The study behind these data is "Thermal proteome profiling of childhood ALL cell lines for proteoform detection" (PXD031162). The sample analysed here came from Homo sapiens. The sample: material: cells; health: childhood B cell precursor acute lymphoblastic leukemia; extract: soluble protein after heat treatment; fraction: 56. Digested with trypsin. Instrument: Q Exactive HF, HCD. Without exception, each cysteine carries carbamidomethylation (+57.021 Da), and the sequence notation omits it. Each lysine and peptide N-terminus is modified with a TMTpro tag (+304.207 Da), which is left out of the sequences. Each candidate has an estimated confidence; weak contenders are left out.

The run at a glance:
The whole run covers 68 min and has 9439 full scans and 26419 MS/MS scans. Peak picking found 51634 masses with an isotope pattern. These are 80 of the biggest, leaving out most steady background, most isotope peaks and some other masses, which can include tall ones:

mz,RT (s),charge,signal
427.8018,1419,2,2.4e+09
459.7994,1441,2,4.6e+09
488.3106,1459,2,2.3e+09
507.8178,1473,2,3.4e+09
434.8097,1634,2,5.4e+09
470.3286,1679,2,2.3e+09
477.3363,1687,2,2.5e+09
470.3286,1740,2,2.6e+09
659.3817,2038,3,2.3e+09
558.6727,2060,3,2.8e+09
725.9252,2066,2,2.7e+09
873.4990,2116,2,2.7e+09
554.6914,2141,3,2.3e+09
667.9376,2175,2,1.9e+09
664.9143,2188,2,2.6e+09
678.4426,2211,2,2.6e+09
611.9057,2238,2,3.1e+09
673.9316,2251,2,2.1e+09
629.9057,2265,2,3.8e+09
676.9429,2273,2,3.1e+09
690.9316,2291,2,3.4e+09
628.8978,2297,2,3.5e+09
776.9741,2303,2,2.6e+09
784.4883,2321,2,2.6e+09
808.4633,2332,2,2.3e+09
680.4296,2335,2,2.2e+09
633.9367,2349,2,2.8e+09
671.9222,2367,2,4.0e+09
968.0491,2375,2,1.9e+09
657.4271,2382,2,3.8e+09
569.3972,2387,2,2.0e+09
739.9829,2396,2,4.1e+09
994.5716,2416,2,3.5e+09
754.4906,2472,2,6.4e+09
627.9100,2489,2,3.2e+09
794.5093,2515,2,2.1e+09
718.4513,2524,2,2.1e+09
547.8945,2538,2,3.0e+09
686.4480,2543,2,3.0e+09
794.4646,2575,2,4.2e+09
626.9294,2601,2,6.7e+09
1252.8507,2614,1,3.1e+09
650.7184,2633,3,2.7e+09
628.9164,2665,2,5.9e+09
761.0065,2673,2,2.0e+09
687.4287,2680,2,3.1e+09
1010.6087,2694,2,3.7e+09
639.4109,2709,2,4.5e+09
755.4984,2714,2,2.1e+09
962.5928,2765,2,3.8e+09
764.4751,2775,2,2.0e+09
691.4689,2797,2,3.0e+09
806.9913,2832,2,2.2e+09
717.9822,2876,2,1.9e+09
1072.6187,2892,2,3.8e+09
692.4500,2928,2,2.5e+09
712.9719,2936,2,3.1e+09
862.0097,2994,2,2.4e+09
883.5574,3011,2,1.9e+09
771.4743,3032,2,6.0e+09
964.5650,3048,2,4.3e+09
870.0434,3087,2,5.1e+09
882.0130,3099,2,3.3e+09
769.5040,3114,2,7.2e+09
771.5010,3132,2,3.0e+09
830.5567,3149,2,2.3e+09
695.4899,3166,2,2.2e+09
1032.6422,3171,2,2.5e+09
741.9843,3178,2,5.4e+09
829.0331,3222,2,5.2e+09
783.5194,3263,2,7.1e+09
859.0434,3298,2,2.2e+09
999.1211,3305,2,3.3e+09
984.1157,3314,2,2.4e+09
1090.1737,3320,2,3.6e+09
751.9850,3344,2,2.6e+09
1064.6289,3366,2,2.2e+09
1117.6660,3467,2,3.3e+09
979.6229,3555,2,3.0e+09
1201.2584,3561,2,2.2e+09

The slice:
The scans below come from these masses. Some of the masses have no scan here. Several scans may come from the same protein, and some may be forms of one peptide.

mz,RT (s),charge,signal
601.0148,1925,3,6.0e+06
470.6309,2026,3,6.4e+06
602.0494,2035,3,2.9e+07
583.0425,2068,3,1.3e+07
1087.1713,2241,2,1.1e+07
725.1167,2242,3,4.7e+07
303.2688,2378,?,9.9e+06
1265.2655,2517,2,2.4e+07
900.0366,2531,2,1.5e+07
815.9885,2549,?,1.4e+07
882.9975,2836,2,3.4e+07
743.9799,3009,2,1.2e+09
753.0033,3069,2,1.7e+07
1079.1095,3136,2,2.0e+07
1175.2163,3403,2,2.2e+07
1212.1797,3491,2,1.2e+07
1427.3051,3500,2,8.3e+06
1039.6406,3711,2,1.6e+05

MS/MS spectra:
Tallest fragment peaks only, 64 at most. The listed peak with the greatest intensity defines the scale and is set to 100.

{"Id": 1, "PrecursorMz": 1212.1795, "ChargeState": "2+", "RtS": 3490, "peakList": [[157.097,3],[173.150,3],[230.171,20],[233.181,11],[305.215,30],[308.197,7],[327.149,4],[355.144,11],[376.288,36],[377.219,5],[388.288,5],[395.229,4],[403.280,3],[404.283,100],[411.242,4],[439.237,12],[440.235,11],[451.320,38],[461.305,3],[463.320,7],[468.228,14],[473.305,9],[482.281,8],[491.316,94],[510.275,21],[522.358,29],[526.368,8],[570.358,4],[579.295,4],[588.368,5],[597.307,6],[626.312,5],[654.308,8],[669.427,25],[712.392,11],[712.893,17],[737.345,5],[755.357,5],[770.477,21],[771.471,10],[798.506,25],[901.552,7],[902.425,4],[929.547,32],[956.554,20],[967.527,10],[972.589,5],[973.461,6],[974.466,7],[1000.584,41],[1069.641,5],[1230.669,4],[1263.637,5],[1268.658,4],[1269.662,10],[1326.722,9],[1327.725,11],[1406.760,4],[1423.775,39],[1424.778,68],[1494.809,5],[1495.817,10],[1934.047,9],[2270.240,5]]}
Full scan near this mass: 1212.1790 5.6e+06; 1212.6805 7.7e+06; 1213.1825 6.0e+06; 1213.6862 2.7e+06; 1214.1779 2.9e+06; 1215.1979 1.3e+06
Top hit: VSPPLMAPPCIWTFAK, 0.99
Source protein: Protein TMED8 (TMED8, Q6PL24)
Fragment annotation:
- cleaved tag, 305.215
- PPL internal, 308.197
- PPC internal, 355.144
- a1, 376.288
- SPPL internal, 395.229
- b1, 404.283
- PPLM internal, 439.237
- y1, 451.320
- a2, 463.320
- PPCI internal, 468.228
- b2-18, 473.305
- b2, 491.316
- PPLMA internal, 510.275
- y2, 522.358
- b3-18, 570.358
- b3, 588.368
- PPCIW internal, 654.308
- y3, 669.427
- y9(2+), 712.392
- y9(2+) 13C, 712.893
- PPCIWT internal, 755.357
- y4, 770.477
- b5, 798.506
- a6, 901.552
- b6, 929.547
- y5, 956.554
- a7, 972.589
- b7, 1000.584
- y6, 1069.641
- y8, 1326.722
- y8 13C, 1327.725
- y9-17, 1406.760
- y9, 1423.775
- y10, 1494.809

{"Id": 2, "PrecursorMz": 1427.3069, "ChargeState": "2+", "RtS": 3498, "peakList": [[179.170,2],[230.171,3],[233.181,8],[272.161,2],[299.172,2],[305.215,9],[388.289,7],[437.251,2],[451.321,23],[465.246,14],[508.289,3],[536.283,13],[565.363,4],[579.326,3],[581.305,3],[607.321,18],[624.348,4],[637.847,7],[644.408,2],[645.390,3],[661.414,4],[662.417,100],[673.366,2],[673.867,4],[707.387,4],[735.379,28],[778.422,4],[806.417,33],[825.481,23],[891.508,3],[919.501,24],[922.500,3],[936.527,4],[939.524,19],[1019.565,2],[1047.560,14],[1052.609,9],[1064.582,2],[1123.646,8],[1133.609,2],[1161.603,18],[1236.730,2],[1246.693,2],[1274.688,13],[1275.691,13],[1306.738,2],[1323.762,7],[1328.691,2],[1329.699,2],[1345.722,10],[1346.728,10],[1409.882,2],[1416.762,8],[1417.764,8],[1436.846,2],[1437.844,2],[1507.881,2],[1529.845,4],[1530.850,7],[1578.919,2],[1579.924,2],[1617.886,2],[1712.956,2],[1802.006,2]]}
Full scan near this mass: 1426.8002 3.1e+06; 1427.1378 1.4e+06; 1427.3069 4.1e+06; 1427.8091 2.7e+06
Top hit: CAAQALQNIAAISLAINYPNK picked at isotope +1, 0.99
Source protein: Zinc finger ZZ-type and EF-hand domain-containing protein 1 (ZZEF1, O43149)
Fragment annotation:
- AIS internal, 272.161
- NIA internal, 299.172
- cleaved tag, 305.215
- a1, 437.251
- y1, 451.321
- b1, 465.246
- a2, 508.289
- b2, 536.283
- y2, 565.363
- a3, 579.326
- b3, 607.321
- y3-18, 644.408
- y3-17, 645.390
- y3, 662.417
- a4, 707.387
- b4, 735.379
- a5, 778.422
- b5, 806.417
- y4, 825.481
- a6, 891.508
- b6, 919.501
- y5-17, 922.500
- y5, 939.524
- a7, 1019.565
- b7, 1047.560
- y6, 1052.609
- y7, 1123.646
- a8, 1133.609
- b8, 1161.603
- y8, 1236.730
- a9, 1246.693
- b9, 1274.688
- b9 13C, 1275.691
- y9-17, 1306.738
- y9, 1323.762
- b10-17, 1328.691
- b10-17 13C, 1329.699
- b10, 1345.722
- b10 13C, 1346.728
- b11, 1416.762
- b11 13C, 1417.764
- y10, 1436.846
- y10 13C, 1437.844
- y11, 1507.881
- b12, 1529.845
- b12 13C, 1530.850
- y12, 1578.919
- y12 13C, 1579.924

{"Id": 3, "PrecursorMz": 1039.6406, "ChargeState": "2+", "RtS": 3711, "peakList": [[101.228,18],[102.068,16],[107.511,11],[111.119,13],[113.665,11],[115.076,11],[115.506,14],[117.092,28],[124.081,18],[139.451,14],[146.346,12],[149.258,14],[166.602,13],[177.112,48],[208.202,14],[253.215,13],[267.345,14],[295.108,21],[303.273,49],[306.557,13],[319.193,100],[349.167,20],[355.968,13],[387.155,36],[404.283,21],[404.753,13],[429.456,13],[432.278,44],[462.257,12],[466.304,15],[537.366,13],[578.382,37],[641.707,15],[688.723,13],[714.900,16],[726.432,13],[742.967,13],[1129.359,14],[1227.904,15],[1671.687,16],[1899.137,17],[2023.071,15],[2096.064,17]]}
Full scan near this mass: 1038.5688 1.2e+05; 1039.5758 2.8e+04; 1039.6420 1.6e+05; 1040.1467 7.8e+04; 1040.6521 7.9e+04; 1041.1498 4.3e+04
Top hit: none found

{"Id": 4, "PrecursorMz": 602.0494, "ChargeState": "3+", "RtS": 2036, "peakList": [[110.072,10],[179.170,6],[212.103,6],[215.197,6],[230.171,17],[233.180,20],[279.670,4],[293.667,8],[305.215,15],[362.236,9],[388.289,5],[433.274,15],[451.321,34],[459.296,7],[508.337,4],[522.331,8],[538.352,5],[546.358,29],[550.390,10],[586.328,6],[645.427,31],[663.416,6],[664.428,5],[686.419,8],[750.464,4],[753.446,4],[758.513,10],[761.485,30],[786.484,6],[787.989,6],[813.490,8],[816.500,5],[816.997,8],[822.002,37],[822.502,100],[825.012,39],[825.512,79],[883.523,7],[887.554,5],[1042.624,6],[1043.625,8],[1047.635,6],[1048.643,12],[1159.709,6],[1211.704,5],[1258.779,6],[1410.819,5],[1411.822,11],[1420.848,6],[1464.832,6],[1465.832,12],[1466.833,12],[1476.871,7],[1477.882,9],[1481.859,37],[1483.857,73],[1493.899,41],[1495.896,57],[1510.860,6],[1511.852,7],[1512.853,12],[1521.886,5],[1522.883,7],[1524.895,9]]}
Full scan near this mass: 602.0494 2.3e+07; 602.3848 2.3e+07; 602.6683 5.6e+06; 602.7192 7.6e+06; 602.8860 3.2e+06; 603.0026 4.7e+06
Top hit: GAIVIERPNVK, 0.99
Source protein: Vacuolar protein sorting-associated protein 4B (VPS4B, O75351)
Fragment annotation:
- cleaved tag, 305.215
- b1, 362.236
- b2, 433.274
- y1, 451.321
- y5(2+), 459.296
- b7(2+), 522.331
- b3, 546.358
- y2, 550.390
- b4, 645.427
- y3, 664.428
- b5, 758.513
- y4, 761.485
- b6, 887.554
- y7, 1159.709
- y8, 1258.779

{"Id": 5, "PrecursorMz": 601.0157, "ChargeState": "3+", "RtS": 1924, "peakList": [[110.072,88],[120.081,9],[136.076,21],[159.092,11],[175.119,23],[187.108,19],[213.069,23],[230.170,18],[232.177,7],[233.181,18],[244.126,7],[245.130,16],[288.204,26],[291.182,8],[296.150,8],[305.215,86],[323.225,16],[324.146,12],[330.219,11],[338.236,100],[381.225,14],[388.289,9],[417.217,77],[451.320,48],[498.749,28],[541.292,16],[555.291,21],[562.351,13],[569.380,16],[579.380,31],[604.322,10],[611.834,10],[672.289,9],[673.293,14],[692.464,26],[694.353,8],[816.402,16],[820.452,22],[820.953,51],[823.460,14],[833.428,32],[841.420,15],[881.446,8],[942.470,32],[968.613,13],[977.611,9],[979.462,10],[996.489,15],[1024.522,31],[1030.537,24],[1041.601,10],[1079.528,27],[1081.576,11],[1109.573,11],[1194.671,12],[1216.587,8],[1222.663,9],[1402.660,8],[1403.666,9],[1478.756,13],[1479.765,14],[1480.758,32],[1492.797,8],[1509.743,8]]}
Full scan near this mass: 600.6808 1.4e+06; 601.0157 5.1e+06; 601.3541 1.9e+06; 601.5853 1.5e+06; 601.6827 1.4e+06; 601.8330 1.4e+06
Top hit: RCPDYIIQK, 0.99
Source protein: Receptor-type tyrosine-protein phosphatase C (PTPRC, P08575)
Fragment annotation:
- immonium Y, 136.076
- cleaved tag, 305.215
- b4(2+), 417.217
- y1, 451.320
- b5(2+), 498.749
- b6(2+), 555.291
- y2-17, 562.351
- y2, 579.380
- b2-17, 604.322
- b7(2+), 611.834
- y3, 692.464
- b4-17, 816.402
- b4, 833.428
- y5, 968.613
- b5-17, 979.462
- b5, 996.489
- a6, 1081.576
- b6, 1109.573
- a7, 1194.671
- b7, 1222.663

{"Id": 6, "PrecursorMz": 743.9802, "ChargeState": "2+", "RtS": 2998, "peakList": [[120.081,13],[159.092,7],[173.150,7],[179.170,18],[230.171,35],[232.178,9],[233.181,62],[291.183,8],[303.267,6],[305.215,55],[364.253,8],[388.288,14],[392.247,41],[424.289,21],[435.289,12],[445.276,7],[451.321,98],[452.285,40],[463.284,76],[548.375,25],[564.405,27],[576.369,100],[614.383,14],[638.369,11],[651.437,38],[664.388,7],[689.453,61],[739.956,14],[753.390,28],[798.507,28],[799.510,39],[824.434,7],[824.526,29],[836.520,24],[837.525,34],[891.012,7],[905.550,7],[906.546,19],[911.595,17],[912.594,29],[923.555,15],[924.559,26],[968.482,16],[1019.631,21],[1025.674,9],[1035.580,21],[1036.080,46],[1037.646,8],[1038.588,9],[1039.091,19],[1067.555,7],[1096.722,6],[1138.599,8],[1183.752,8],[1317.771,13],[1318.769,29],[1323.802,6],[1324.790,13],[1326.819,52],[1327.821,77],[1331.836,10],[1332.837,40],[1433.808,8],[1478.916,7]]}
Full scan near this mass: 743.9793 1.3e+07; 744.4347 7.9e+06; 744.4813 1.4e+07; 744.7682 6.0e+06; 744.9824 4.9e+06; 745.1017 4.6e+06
Top hit: SAIIFSIK, 0.90
Fragment annotation:
- immonium F, 120.081
- cleaved tag, 305.215
- a1, 364.253
- b1, 392.247
- a2, 435.289
- b2-18, 445.276
- y1, 451.321
- b2, 463.284
- a3, 548.375
- y2, 564.405
- b3, 576.369
- y3, 651.437
- b4, 689.453
- y4, 798.507
- b5, 836.520
- b6-18, 905.550
- y5, 911.595
- b6, 923.555

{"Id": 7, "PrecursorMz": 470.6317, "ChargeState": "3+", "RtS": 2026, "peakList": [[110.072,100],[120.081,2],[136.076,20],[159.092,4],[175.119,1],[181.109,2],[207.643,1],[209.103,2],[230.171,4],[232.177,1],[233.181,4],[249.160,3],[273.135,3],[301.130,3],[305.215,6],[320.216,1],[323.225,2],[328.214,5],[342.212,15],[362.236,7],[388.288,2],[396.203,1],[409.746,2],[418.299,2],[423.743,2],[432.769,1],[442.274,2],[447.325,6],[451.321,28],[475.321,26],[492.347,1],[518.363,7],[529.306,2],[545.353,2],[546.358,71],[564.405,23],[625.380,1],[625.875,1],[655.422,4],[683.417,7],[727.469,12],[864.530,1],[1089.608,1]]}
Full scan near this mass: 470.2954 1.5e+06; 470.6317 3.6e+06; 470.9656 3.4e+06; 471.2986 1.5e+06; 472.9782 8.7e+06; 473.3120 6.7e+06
Top hit: GLAHYLK, 0.99
Source protein: Transcription elongation factor A protein-like 4 (TCEAL4, Q96EI5)
Fragment annotation:
- immonium H, 110.072
- immonium Y, 136.076
- AH-28 internal, 181.109
- AH internal, 209.103
- HY-28 internal, 273.135
- HY internal, 301.130
- cleaved tag, 305.215
- b4(2+), 342.212
- b1, 362.236
- b5(2+), 423.743
- y4(2+), 432.769
- a2, 447.325
- y1, 451.321
- b2, 475.321
- a3, 518.363
- b3, 546.358
- y2, 564.405
- a4, 655.422
- b4, 683.417
- y3, 727.469
- y4, 864.530

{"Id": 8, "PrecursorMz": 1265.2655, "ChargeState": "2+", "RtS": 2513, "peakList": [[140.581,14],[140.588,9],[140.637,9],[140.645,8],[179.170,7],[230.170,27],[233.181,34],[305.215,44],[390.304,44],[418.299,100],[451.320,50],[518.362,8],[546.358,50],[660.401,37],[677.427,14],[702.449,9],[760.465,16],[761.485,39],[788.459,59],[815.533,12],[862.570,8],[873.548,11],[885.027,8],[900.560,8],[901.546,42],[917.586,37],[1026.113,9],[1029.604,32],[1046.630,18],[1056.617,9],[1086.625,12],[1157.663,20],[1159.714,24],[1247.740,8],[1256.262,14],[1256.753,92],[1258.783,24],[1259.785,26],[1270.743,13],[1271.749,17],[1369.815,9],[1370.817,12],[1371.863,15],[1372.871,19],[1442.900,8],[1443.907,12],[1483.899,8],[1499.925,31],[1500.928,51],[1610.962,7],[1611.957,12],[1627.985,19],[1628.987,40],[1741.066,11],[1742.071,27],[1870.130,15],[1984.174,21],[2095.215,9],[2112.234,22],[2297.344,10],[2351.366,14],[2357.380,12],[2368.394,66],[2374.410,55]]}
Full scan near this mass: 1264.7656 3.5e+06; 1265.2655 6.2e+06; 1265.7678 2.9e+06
Top hit: LQNQLQGAIVIERPNVK picked at isotope +1, 0.99
Source protein: Vacuolar protein sorting-associated protein 4B (VPS4B, O75351)
Fragment annotation:
- cleaved tag, 305.215
- a1, 390.304
- b1, 418.299
- y1, 451.320
- a2, 518.362
- b2, 546.358
- b3, 660.401
- y9-18(2+), 677.427
- a4, 760.465
- y4, 761.485
- b4, 788.459
- a5, 873.548
- y5-17, 900.560
- b5, 901.546
- y5, 917.586
- b6, 1029.604
- y6, 1046.630
- b7, 1086.625
- b8, 1157.663
- y7, 1159.714
- precursor-17(2+), 1256.262
- precursor-17(2+) 13C, 1256.753
- y8, 1258.783
- y8 13C, 1259.785
- b9, 1270.743
- b9 13C, 1271.749
- b10, 1369.815
- b10 13C, 1370.817
- y9, 1371.863
- y9 13C, 1372.871
- y10, 1442.900
- y10 13C, 1443.907
- y11, 1499.925
- y11 13C, 1500.928
- y12-17, 1610.962
- y12-17 13C, 1611.957
- y12, 1627.985
- y12 13C, 1628.987
- y13, 1741.066
- y13 13C, 1742.071

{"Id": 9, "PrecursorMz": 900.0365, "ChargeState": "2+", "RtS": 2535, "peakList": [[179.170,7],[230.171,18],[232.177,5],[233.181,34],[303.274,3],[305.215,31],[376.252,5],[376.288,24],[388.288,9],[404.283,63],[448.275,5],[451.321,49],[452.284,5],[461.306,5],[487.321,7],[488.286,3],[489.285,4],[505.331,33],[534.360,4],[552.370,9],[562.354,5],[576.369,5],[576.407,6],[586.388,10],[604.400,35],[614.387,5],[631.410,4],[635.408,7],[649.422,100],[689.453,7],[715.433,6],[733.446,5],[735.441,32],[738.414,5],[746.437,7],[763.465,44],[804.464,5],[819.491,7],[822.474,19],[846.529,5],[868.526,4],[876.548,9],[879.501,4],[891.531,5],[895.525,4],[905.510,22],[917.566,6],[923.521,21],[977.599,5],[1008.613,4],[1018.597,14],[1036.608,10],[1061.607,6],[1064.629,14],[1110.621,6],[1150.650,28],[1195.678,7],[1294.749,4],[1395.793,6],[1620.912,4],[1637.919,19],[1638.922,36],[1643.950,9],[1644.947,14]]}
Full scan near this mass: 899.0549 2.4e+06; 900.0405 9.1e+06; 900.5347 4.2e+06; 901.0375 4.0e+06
Top hit: VTVMSTINPTK, 0.99
Source protein: Serine/threonine-protein kinase PRP4 homolog (PRP4K, Q13523)
Fragment annotation:
- cleaved tag, 305.215
- a1, 376.288
- b1, 404.283
- y1, 451.321
- b2-18, 487.321
- b2, 505.331
- y2-18, 534.360
- y2, 552.370
- a3, 576.407
- b3-18, 586.388
- b3, 604.400
- y3-18, 631.410
- y3, 649.422
- b4, 735.441
- y4-17, 746.437
- y4, 763.465
- b5-18, 804.464
- b5, 822.474
- y5, 876.548
- a6, 895.525
- b6-18, 905.510
- b6, 923.521
- y6, 977.599
- a7, 1008.613
- b7-18, 1018.597
- b7, 1036.608
- y7, 1064.629
- b8, 1150.650
- y8, 1195.678
- y9, 1294.749
- y10, 1395.793

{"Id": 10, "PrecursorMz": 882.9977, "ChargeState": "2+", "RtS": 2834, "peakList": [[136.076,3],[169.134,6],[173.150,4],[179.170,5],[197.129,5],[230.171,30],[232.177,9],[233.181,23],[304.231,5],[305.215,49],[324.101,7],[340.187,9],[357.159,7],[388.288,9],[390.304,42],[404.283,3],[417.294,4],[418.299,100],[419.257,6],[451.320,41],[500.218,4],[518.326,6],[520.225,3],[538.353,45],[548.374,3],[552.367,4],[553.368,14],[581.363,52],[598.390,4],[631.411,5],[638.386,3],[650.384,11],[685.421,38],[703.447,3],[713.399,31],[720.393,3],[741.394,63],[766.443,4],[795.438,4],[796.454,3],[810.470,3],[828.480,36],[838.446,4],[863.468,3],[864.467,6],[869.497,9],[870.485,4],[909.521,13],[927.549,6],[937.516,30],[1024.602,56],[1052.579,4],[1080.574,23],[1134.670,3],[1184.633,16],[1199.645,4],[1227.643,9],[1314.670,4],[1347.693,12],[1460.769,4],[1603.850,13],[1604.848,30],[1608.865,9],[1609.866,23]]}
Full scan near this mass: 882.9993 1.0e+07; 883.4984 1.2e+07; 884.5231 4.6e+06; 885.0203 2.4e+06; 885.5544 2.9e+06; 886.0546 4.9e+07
Top hit: LYCPVE(me)FSK, 0.90
Source protein: Spermine synthase (SMS, P52788)
Fragment annotation:
- immonium Y, 136.076
- PV-28 internal, 169.134
- PV internal, 197.129
- cleaved tag, 305.215
- YC internal, 324.101
- PVE(me) internal, 340.187
- CPV internal, 357.159
- a1, 390.304
- b1, 418.299
- y1, 451.320
- CPVE(me) internal, 500.218
- YCPV internal, 520.225
- y2, 538.353
- a2, 553.368
- b2, 581.363
- y3, 685.421
- a3, 713.399
- b3, 741.394
- y4-18, 810.470
- y4, 828.480
- b4, 838.446
- a5, 909.521
- y5, 927.549
- b5, 937.516
- y6, 1024.602
- a6, 1052.579
- b6, 1080.574
- y7, 1184.633
- a7, 1199.645
- b7, 1227.643
- b8, 1314.670
- y8, 1347.693

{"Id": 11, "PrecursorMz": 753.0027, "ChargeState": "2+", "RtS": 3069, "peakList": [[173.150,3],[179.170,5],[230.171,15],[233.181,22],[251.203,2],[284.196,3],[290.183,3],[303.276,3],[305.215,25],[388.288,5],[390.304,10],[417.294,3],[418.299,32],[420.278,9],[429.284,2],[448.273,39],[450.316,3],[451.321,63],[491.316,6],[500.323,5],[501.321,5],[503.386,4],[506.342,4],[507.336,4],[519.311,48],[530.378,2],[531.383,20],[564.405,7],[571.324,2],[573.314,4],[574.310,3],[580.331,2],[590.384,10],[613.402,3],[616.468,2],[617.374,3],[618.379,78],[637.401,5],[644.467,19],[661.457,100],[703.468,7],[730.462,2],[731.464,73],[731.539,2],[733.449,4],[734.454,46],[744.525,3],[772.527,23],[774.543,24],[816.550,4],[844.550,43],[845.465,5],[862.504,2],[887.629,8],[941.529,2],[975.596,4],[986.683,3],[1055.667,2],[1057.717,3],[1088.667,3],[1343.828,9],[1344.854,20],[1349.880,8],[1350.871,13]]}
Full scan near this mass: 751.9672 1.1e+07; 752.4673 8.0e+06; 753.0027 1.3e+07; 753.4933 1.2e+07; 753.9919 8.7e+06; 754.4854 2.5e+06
Top hit: E(me)AVILPIK, 0.90
Source protein: Vacuolar protein sorting-associated protein 4B (VPS4B, O75351) (or a close relative)
Fragment annotation:
- AVI internal, 284.196
- cleaved tag, 305.215
- a1, 420.278
- b1, 448.273
- y1, 451.321
- a2, 491.316
- b2, 519.311
- y2, 564.405
- a3, 590.384
- b3, 618.379
- y3, 661.457
- a4, 703.468
- b4, 731.464
- y4, 774.543
- a5, 816.550
- b5, 844.550
- y5, 887.629

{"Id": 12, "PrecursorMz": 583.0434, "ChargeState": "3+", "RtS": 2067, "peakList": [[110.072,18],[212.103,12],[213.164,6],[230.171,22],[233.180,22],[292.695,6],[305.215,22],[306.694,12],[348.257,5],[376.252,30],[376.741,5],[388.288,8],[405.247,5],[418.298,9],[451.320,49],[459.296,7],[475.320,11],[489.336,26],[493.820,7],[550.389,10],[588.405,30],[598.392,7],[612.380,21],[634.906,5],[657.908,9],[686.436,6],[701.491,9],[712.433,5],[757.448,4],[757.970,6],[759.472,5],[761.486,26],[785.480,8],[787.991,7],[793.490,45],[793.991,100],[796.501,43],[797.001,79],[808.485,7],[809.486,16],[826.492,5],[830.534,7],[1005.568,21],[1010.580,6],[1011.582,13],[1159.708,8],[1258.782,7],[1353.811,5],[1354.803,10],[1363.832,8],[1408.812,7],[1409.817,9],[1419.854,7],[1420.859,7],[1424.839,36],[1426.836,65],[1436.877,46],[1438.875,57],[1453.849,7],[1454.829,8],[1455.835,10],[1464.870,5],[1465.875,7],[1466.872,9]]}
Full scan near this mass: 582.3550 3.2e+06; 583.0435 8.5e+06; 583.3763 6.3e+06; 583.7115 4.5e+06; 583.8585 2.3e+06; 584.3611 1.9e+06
Against scan 4, this peptide measures about 57.02 Da lighter. Recurring here: that scan's y1, y2, y4, y5(2+), y7 and y8. Shifted by that mass: that scan's b2 to 376.252 (b1 here), b3 to 489.336 (b2 here), b4 to 588.405 (b3 here), b5 to 701.491 (b4 here), b6 to 830.534 (b5 here).
Top hit: AIVIERPNVK, 0.99
Source protein: Vacuolar protein sorting-associated protein 4B (VPS4B, O75351)
Fragment annotation:
- cleaved tag, 305.215
- a1, 348.257
- b1, 376.252
- y1, 451.320
- y5(2+), 459.296
- b2, 489.336
- b6(2+), 493.820
- y2, 550.389
- b3, 588.405
- y9(2+), 686.436
- b4, 701.491
- y4, 761.486
- b5, 830.534
- y7, 1159.708
- y8, 1258.782

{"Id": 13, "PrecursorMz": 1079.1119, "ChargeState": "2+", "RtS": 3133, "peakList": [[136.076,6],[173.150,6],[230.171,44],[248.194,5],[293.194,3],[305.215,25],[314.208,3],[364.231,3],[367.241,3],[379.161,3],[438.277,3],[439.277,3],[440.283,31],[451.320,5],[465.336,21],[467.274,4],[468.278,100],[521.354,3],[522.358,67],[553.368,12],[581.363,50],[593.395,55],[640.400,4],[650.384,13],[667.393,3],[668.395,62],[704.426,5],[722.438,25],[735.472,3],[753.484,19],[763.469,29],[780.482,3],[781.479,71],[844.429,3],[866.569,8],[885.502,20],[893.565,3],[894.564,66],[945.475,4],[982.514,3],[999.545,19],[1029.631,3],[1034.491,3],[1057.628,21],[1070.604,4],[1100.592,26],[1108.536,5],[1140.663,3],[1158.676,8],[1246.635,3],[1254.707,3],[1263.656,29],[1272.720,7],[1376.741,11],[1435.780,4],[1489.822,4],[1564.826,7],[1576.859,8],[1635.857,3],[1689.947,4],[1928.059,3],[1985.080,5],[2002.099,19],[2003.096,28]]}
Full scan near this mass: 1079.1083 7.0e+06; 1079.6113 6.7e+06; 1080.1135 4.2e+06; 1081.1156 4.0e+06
Top hit: unidentified

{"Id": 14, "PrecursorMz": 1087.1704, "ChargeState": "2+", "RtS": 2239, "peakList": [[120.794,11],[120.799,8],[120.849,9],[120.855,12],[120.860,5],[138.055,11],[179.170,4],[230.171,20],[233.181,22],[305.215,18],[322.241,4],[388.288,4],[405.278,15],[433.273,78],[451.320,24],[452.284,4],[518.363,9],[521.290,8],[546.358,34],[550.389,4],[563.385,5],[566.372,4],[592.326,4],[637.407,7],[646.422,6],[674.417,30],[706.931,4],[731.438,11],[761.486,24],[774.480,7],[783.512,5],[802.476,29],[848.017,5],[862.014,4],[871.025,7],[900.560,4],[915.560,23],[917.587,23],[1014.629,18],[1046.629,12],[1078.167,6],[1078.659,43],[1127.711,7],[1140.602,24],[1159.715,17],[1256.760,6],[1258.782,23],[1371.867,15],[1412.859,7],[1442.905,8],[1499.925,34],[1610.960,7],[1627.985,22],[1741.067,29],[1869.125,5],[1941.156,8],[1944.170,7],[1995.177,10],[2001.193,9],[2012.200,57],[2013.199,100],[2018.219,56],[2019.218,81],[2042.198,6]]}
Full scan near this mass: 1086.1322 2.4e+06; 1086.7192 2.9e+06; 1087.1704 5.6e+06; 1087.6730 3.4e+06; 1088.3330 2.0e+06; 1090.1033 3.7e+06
Against scan 4, this peptide measures about 369.20 Da heavier. Recurring here: scan 4's y1, y2, y4, y7 and y8. Moved by the same mass: scan 4's b1 to 731.438 (b4 here), b2 to 802.476 (b5 here), b3 to 915.560 (b6 here), b4 to 1014.629 (b7 here), b5 to 1127.711 (b8 here).
Top hit: QLQGAIVIERPNVK, 0.99
Source protein: Vacuolar protein sorting-associated protein 4B (VPS4B, O75351)
Fragment annotation:
- cleaved tag, 305.215
- a1, 405.278
- b1, 433.273
- y1, 451.320
- a2, 518.363
- b2, 546.358
- y2, 550.389
- a3, 646.422
- b3, 674.417
- b10(2+), 706.931
- b4, 731.438
- y4, 761.486
- a5, 774.480
- b5, 802.476
- b13(2+), 862.014
- y5-17, 900.560
- b6, 915.560
- y5, 917.587
- b7, 1014.629
- y6, 1046.629
- precursor-18(2+), 1078.167
- precursor-17(2+), 1078.659
- b8, 1127.711
- y7, 1159.715
- b9, 1256.760
- y8, 1258.782
- y9, 1371.867
- b10, 1412.859
- y10, 1442.905
- y11, 1499.925
- y12-17, 1610.960
- y12, 1627.985
- y13, 1741.067

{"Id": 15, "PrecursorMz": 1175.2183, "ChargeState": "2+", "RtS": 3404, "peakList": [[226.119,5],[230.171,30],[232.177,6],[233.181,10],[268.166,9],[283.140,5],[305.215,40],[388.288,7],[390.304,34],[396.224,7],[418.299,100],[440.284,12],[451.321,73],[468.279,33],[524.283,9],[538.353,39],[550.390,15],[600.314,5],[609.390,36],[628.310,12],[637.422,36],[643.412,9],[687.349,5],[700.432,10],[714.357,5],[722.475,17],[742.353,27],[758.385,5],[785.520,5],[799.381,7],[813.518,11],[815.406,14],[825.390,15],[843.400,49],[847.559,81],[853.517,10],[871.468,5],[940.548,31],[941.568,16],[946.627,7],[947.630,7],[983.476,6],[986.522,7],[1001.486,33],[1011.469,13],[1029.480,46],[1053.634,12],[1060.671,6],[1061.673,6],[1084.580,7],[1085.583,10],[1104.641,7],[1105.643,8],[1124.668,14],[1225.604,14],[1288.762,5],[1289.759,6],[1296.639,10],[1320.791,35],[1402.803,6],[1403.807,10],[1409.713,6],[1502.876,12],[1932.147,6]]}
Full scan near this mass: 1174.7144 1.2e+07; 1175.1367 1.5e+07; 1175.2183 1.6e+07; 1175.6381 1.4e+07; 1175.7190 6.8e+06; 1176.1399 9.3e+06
Top hit: LPQGLQYALNVPISVK picked at isotope +1, 0.99
Source protein: Zinc finger protein 148 (ZNF148, Q9UQR1)
Fragment annotation:
- PQG internal, 283.140
- cleaved tag, 305.215
- a1, 390.304
- PQGL internal, 396.224
- b1, 418.299
- y1, 451.321
- PQGLQ internal, 524.283
- y2, 550.390
- y3, 637.422
- b3, 643.412
- PQGLQY internal, 687.349
- b4, 700.432
- a5, 785.520
- b5, 813.518
- y5, 847.559
- y13(2+), 853.517
- b6, 941.568
- y6, 946.627
- y6 13C, 947.630
- y7, 1060.671
- y7 13C, 1061.673
- b7, 1104.641
- b7 13C, 1105.643
- b9, 1288.762
- b9 13C, 1289.759
- b10, 1402.803
- b10 13C, 1403.807

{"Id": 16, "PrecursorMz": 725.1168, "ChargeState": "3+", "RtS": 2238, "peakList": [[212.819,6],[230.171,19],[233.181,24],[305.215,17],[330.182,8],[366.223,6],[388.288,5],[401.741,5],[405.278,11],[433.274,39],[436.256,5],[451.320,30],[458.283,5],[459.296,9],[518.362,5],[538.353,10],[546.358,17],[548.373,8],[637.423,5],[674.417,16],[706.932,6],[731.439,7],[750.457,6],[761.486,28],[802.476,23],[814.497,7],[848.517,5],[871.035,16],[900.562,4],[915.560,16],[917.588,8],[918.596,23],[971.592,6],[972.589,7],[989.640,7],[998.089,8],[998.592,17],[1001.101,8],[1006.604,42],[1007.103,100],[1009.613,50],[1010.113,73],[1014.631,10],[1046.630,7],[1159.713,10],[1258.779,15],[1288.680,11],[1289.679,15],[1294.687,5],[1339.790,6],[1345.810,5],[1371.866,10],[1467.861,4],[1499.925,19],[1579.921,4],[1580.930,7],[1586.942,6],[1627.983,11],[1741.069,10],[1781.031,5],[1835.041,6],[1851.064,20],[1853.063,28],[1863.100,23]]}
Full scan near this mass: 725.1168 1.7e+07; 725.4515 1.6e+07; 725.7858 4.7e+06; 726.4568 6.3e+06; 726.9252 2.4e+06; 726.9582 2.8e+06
Same neutral mass as scan 14, in a different charge state and at about the same time. Shared peaks include scan 14's y5, y6, y7, y8, y9, y11, y12 and y13.
Top hit: QLQGAIVIERPNVK, 0.99
Source protein: Vacuolar protein sorting-associated protein 4B (VPS4B, O75351)
Fragment annotation:
- cleaved tag, 305.215
- a1, 405.278
- b1, 433.274
- y1, 451.320
- y5(2+), 459.296
- a2, 518.362
- b2, 546.358
- b3, 674.417
- b10(2+), 706.932
- b4, 731.439
- y4, 761.486
- b5, 802.476
- y12(2+), 814.497
- y13(2+), 871.035
- y5-17, 900.562
- b6, 915.560
- y5, 917.588
- b7, 1014.631
- y6, 1046.630
- y7, 1159.713
- y8, 1258.779
- y9, 1371.866
- y11, 1499.925
- y12, 1627.983
- y13, 1741.069

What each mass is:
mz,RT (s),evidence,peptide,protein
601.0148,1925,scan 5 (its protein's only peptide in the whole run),RCPDYIIQK,PTPRC (rests on one peptide)
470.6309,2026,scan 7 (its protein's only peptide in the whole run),GLAHYLK,TCEAL4 (rests on one peptide)
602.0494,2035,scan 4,GAIVIERPNVK,VPS4B
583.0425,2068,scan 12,AIVIERPNVK,VPS4B
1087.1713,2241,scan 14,QLQGAIVIERPNVK,VPS4B
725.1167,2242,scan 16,QLQGAIVIERPNVK,VPS4B
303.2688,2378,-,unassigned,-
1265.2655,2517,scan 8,LQNQLQGAIVIERPNVK picked at isotope +1,VPS4B
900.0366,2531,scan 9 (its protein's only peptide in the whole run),VTVMSTINPTK,PRP4K (rests on one peptide)
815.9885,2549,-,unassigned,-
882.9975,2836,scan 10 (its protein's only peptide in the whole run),LYCPVE(me)FSK,SMS (rests on one peptide)
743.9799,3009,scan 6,SAIIFSIK,-
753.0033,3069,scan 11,E(me)AVILPIK,VPS4B (or a close relative)
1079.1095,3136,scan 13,unassigned,-
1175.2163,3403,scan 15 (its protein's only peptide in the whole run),LPQGLQYALNVPISVK picked at isotope +1,ZNF148 (rests on one peptide)
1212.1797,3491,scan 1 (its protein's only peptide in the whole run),VSPPLMAPPCIWTFAK,TMED8 (rests on one peptide)
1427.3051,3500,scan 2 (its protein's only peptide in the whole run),CAAQALQNIAAISLAINYPNK picked at isotope +1,ZZEF1 (rests on one peptide)
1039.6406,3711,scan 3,unassigned,-

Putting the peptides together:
- Scans 4, 8, 11, 12, 14 and 16: 5 peptides of Vacuolar protein sorting-associated protein 4B (VPS4B, O75351). These scans cover residues 116-132 and 148-155 of its 444 residues. 1 of the peptides could also come from a close relative.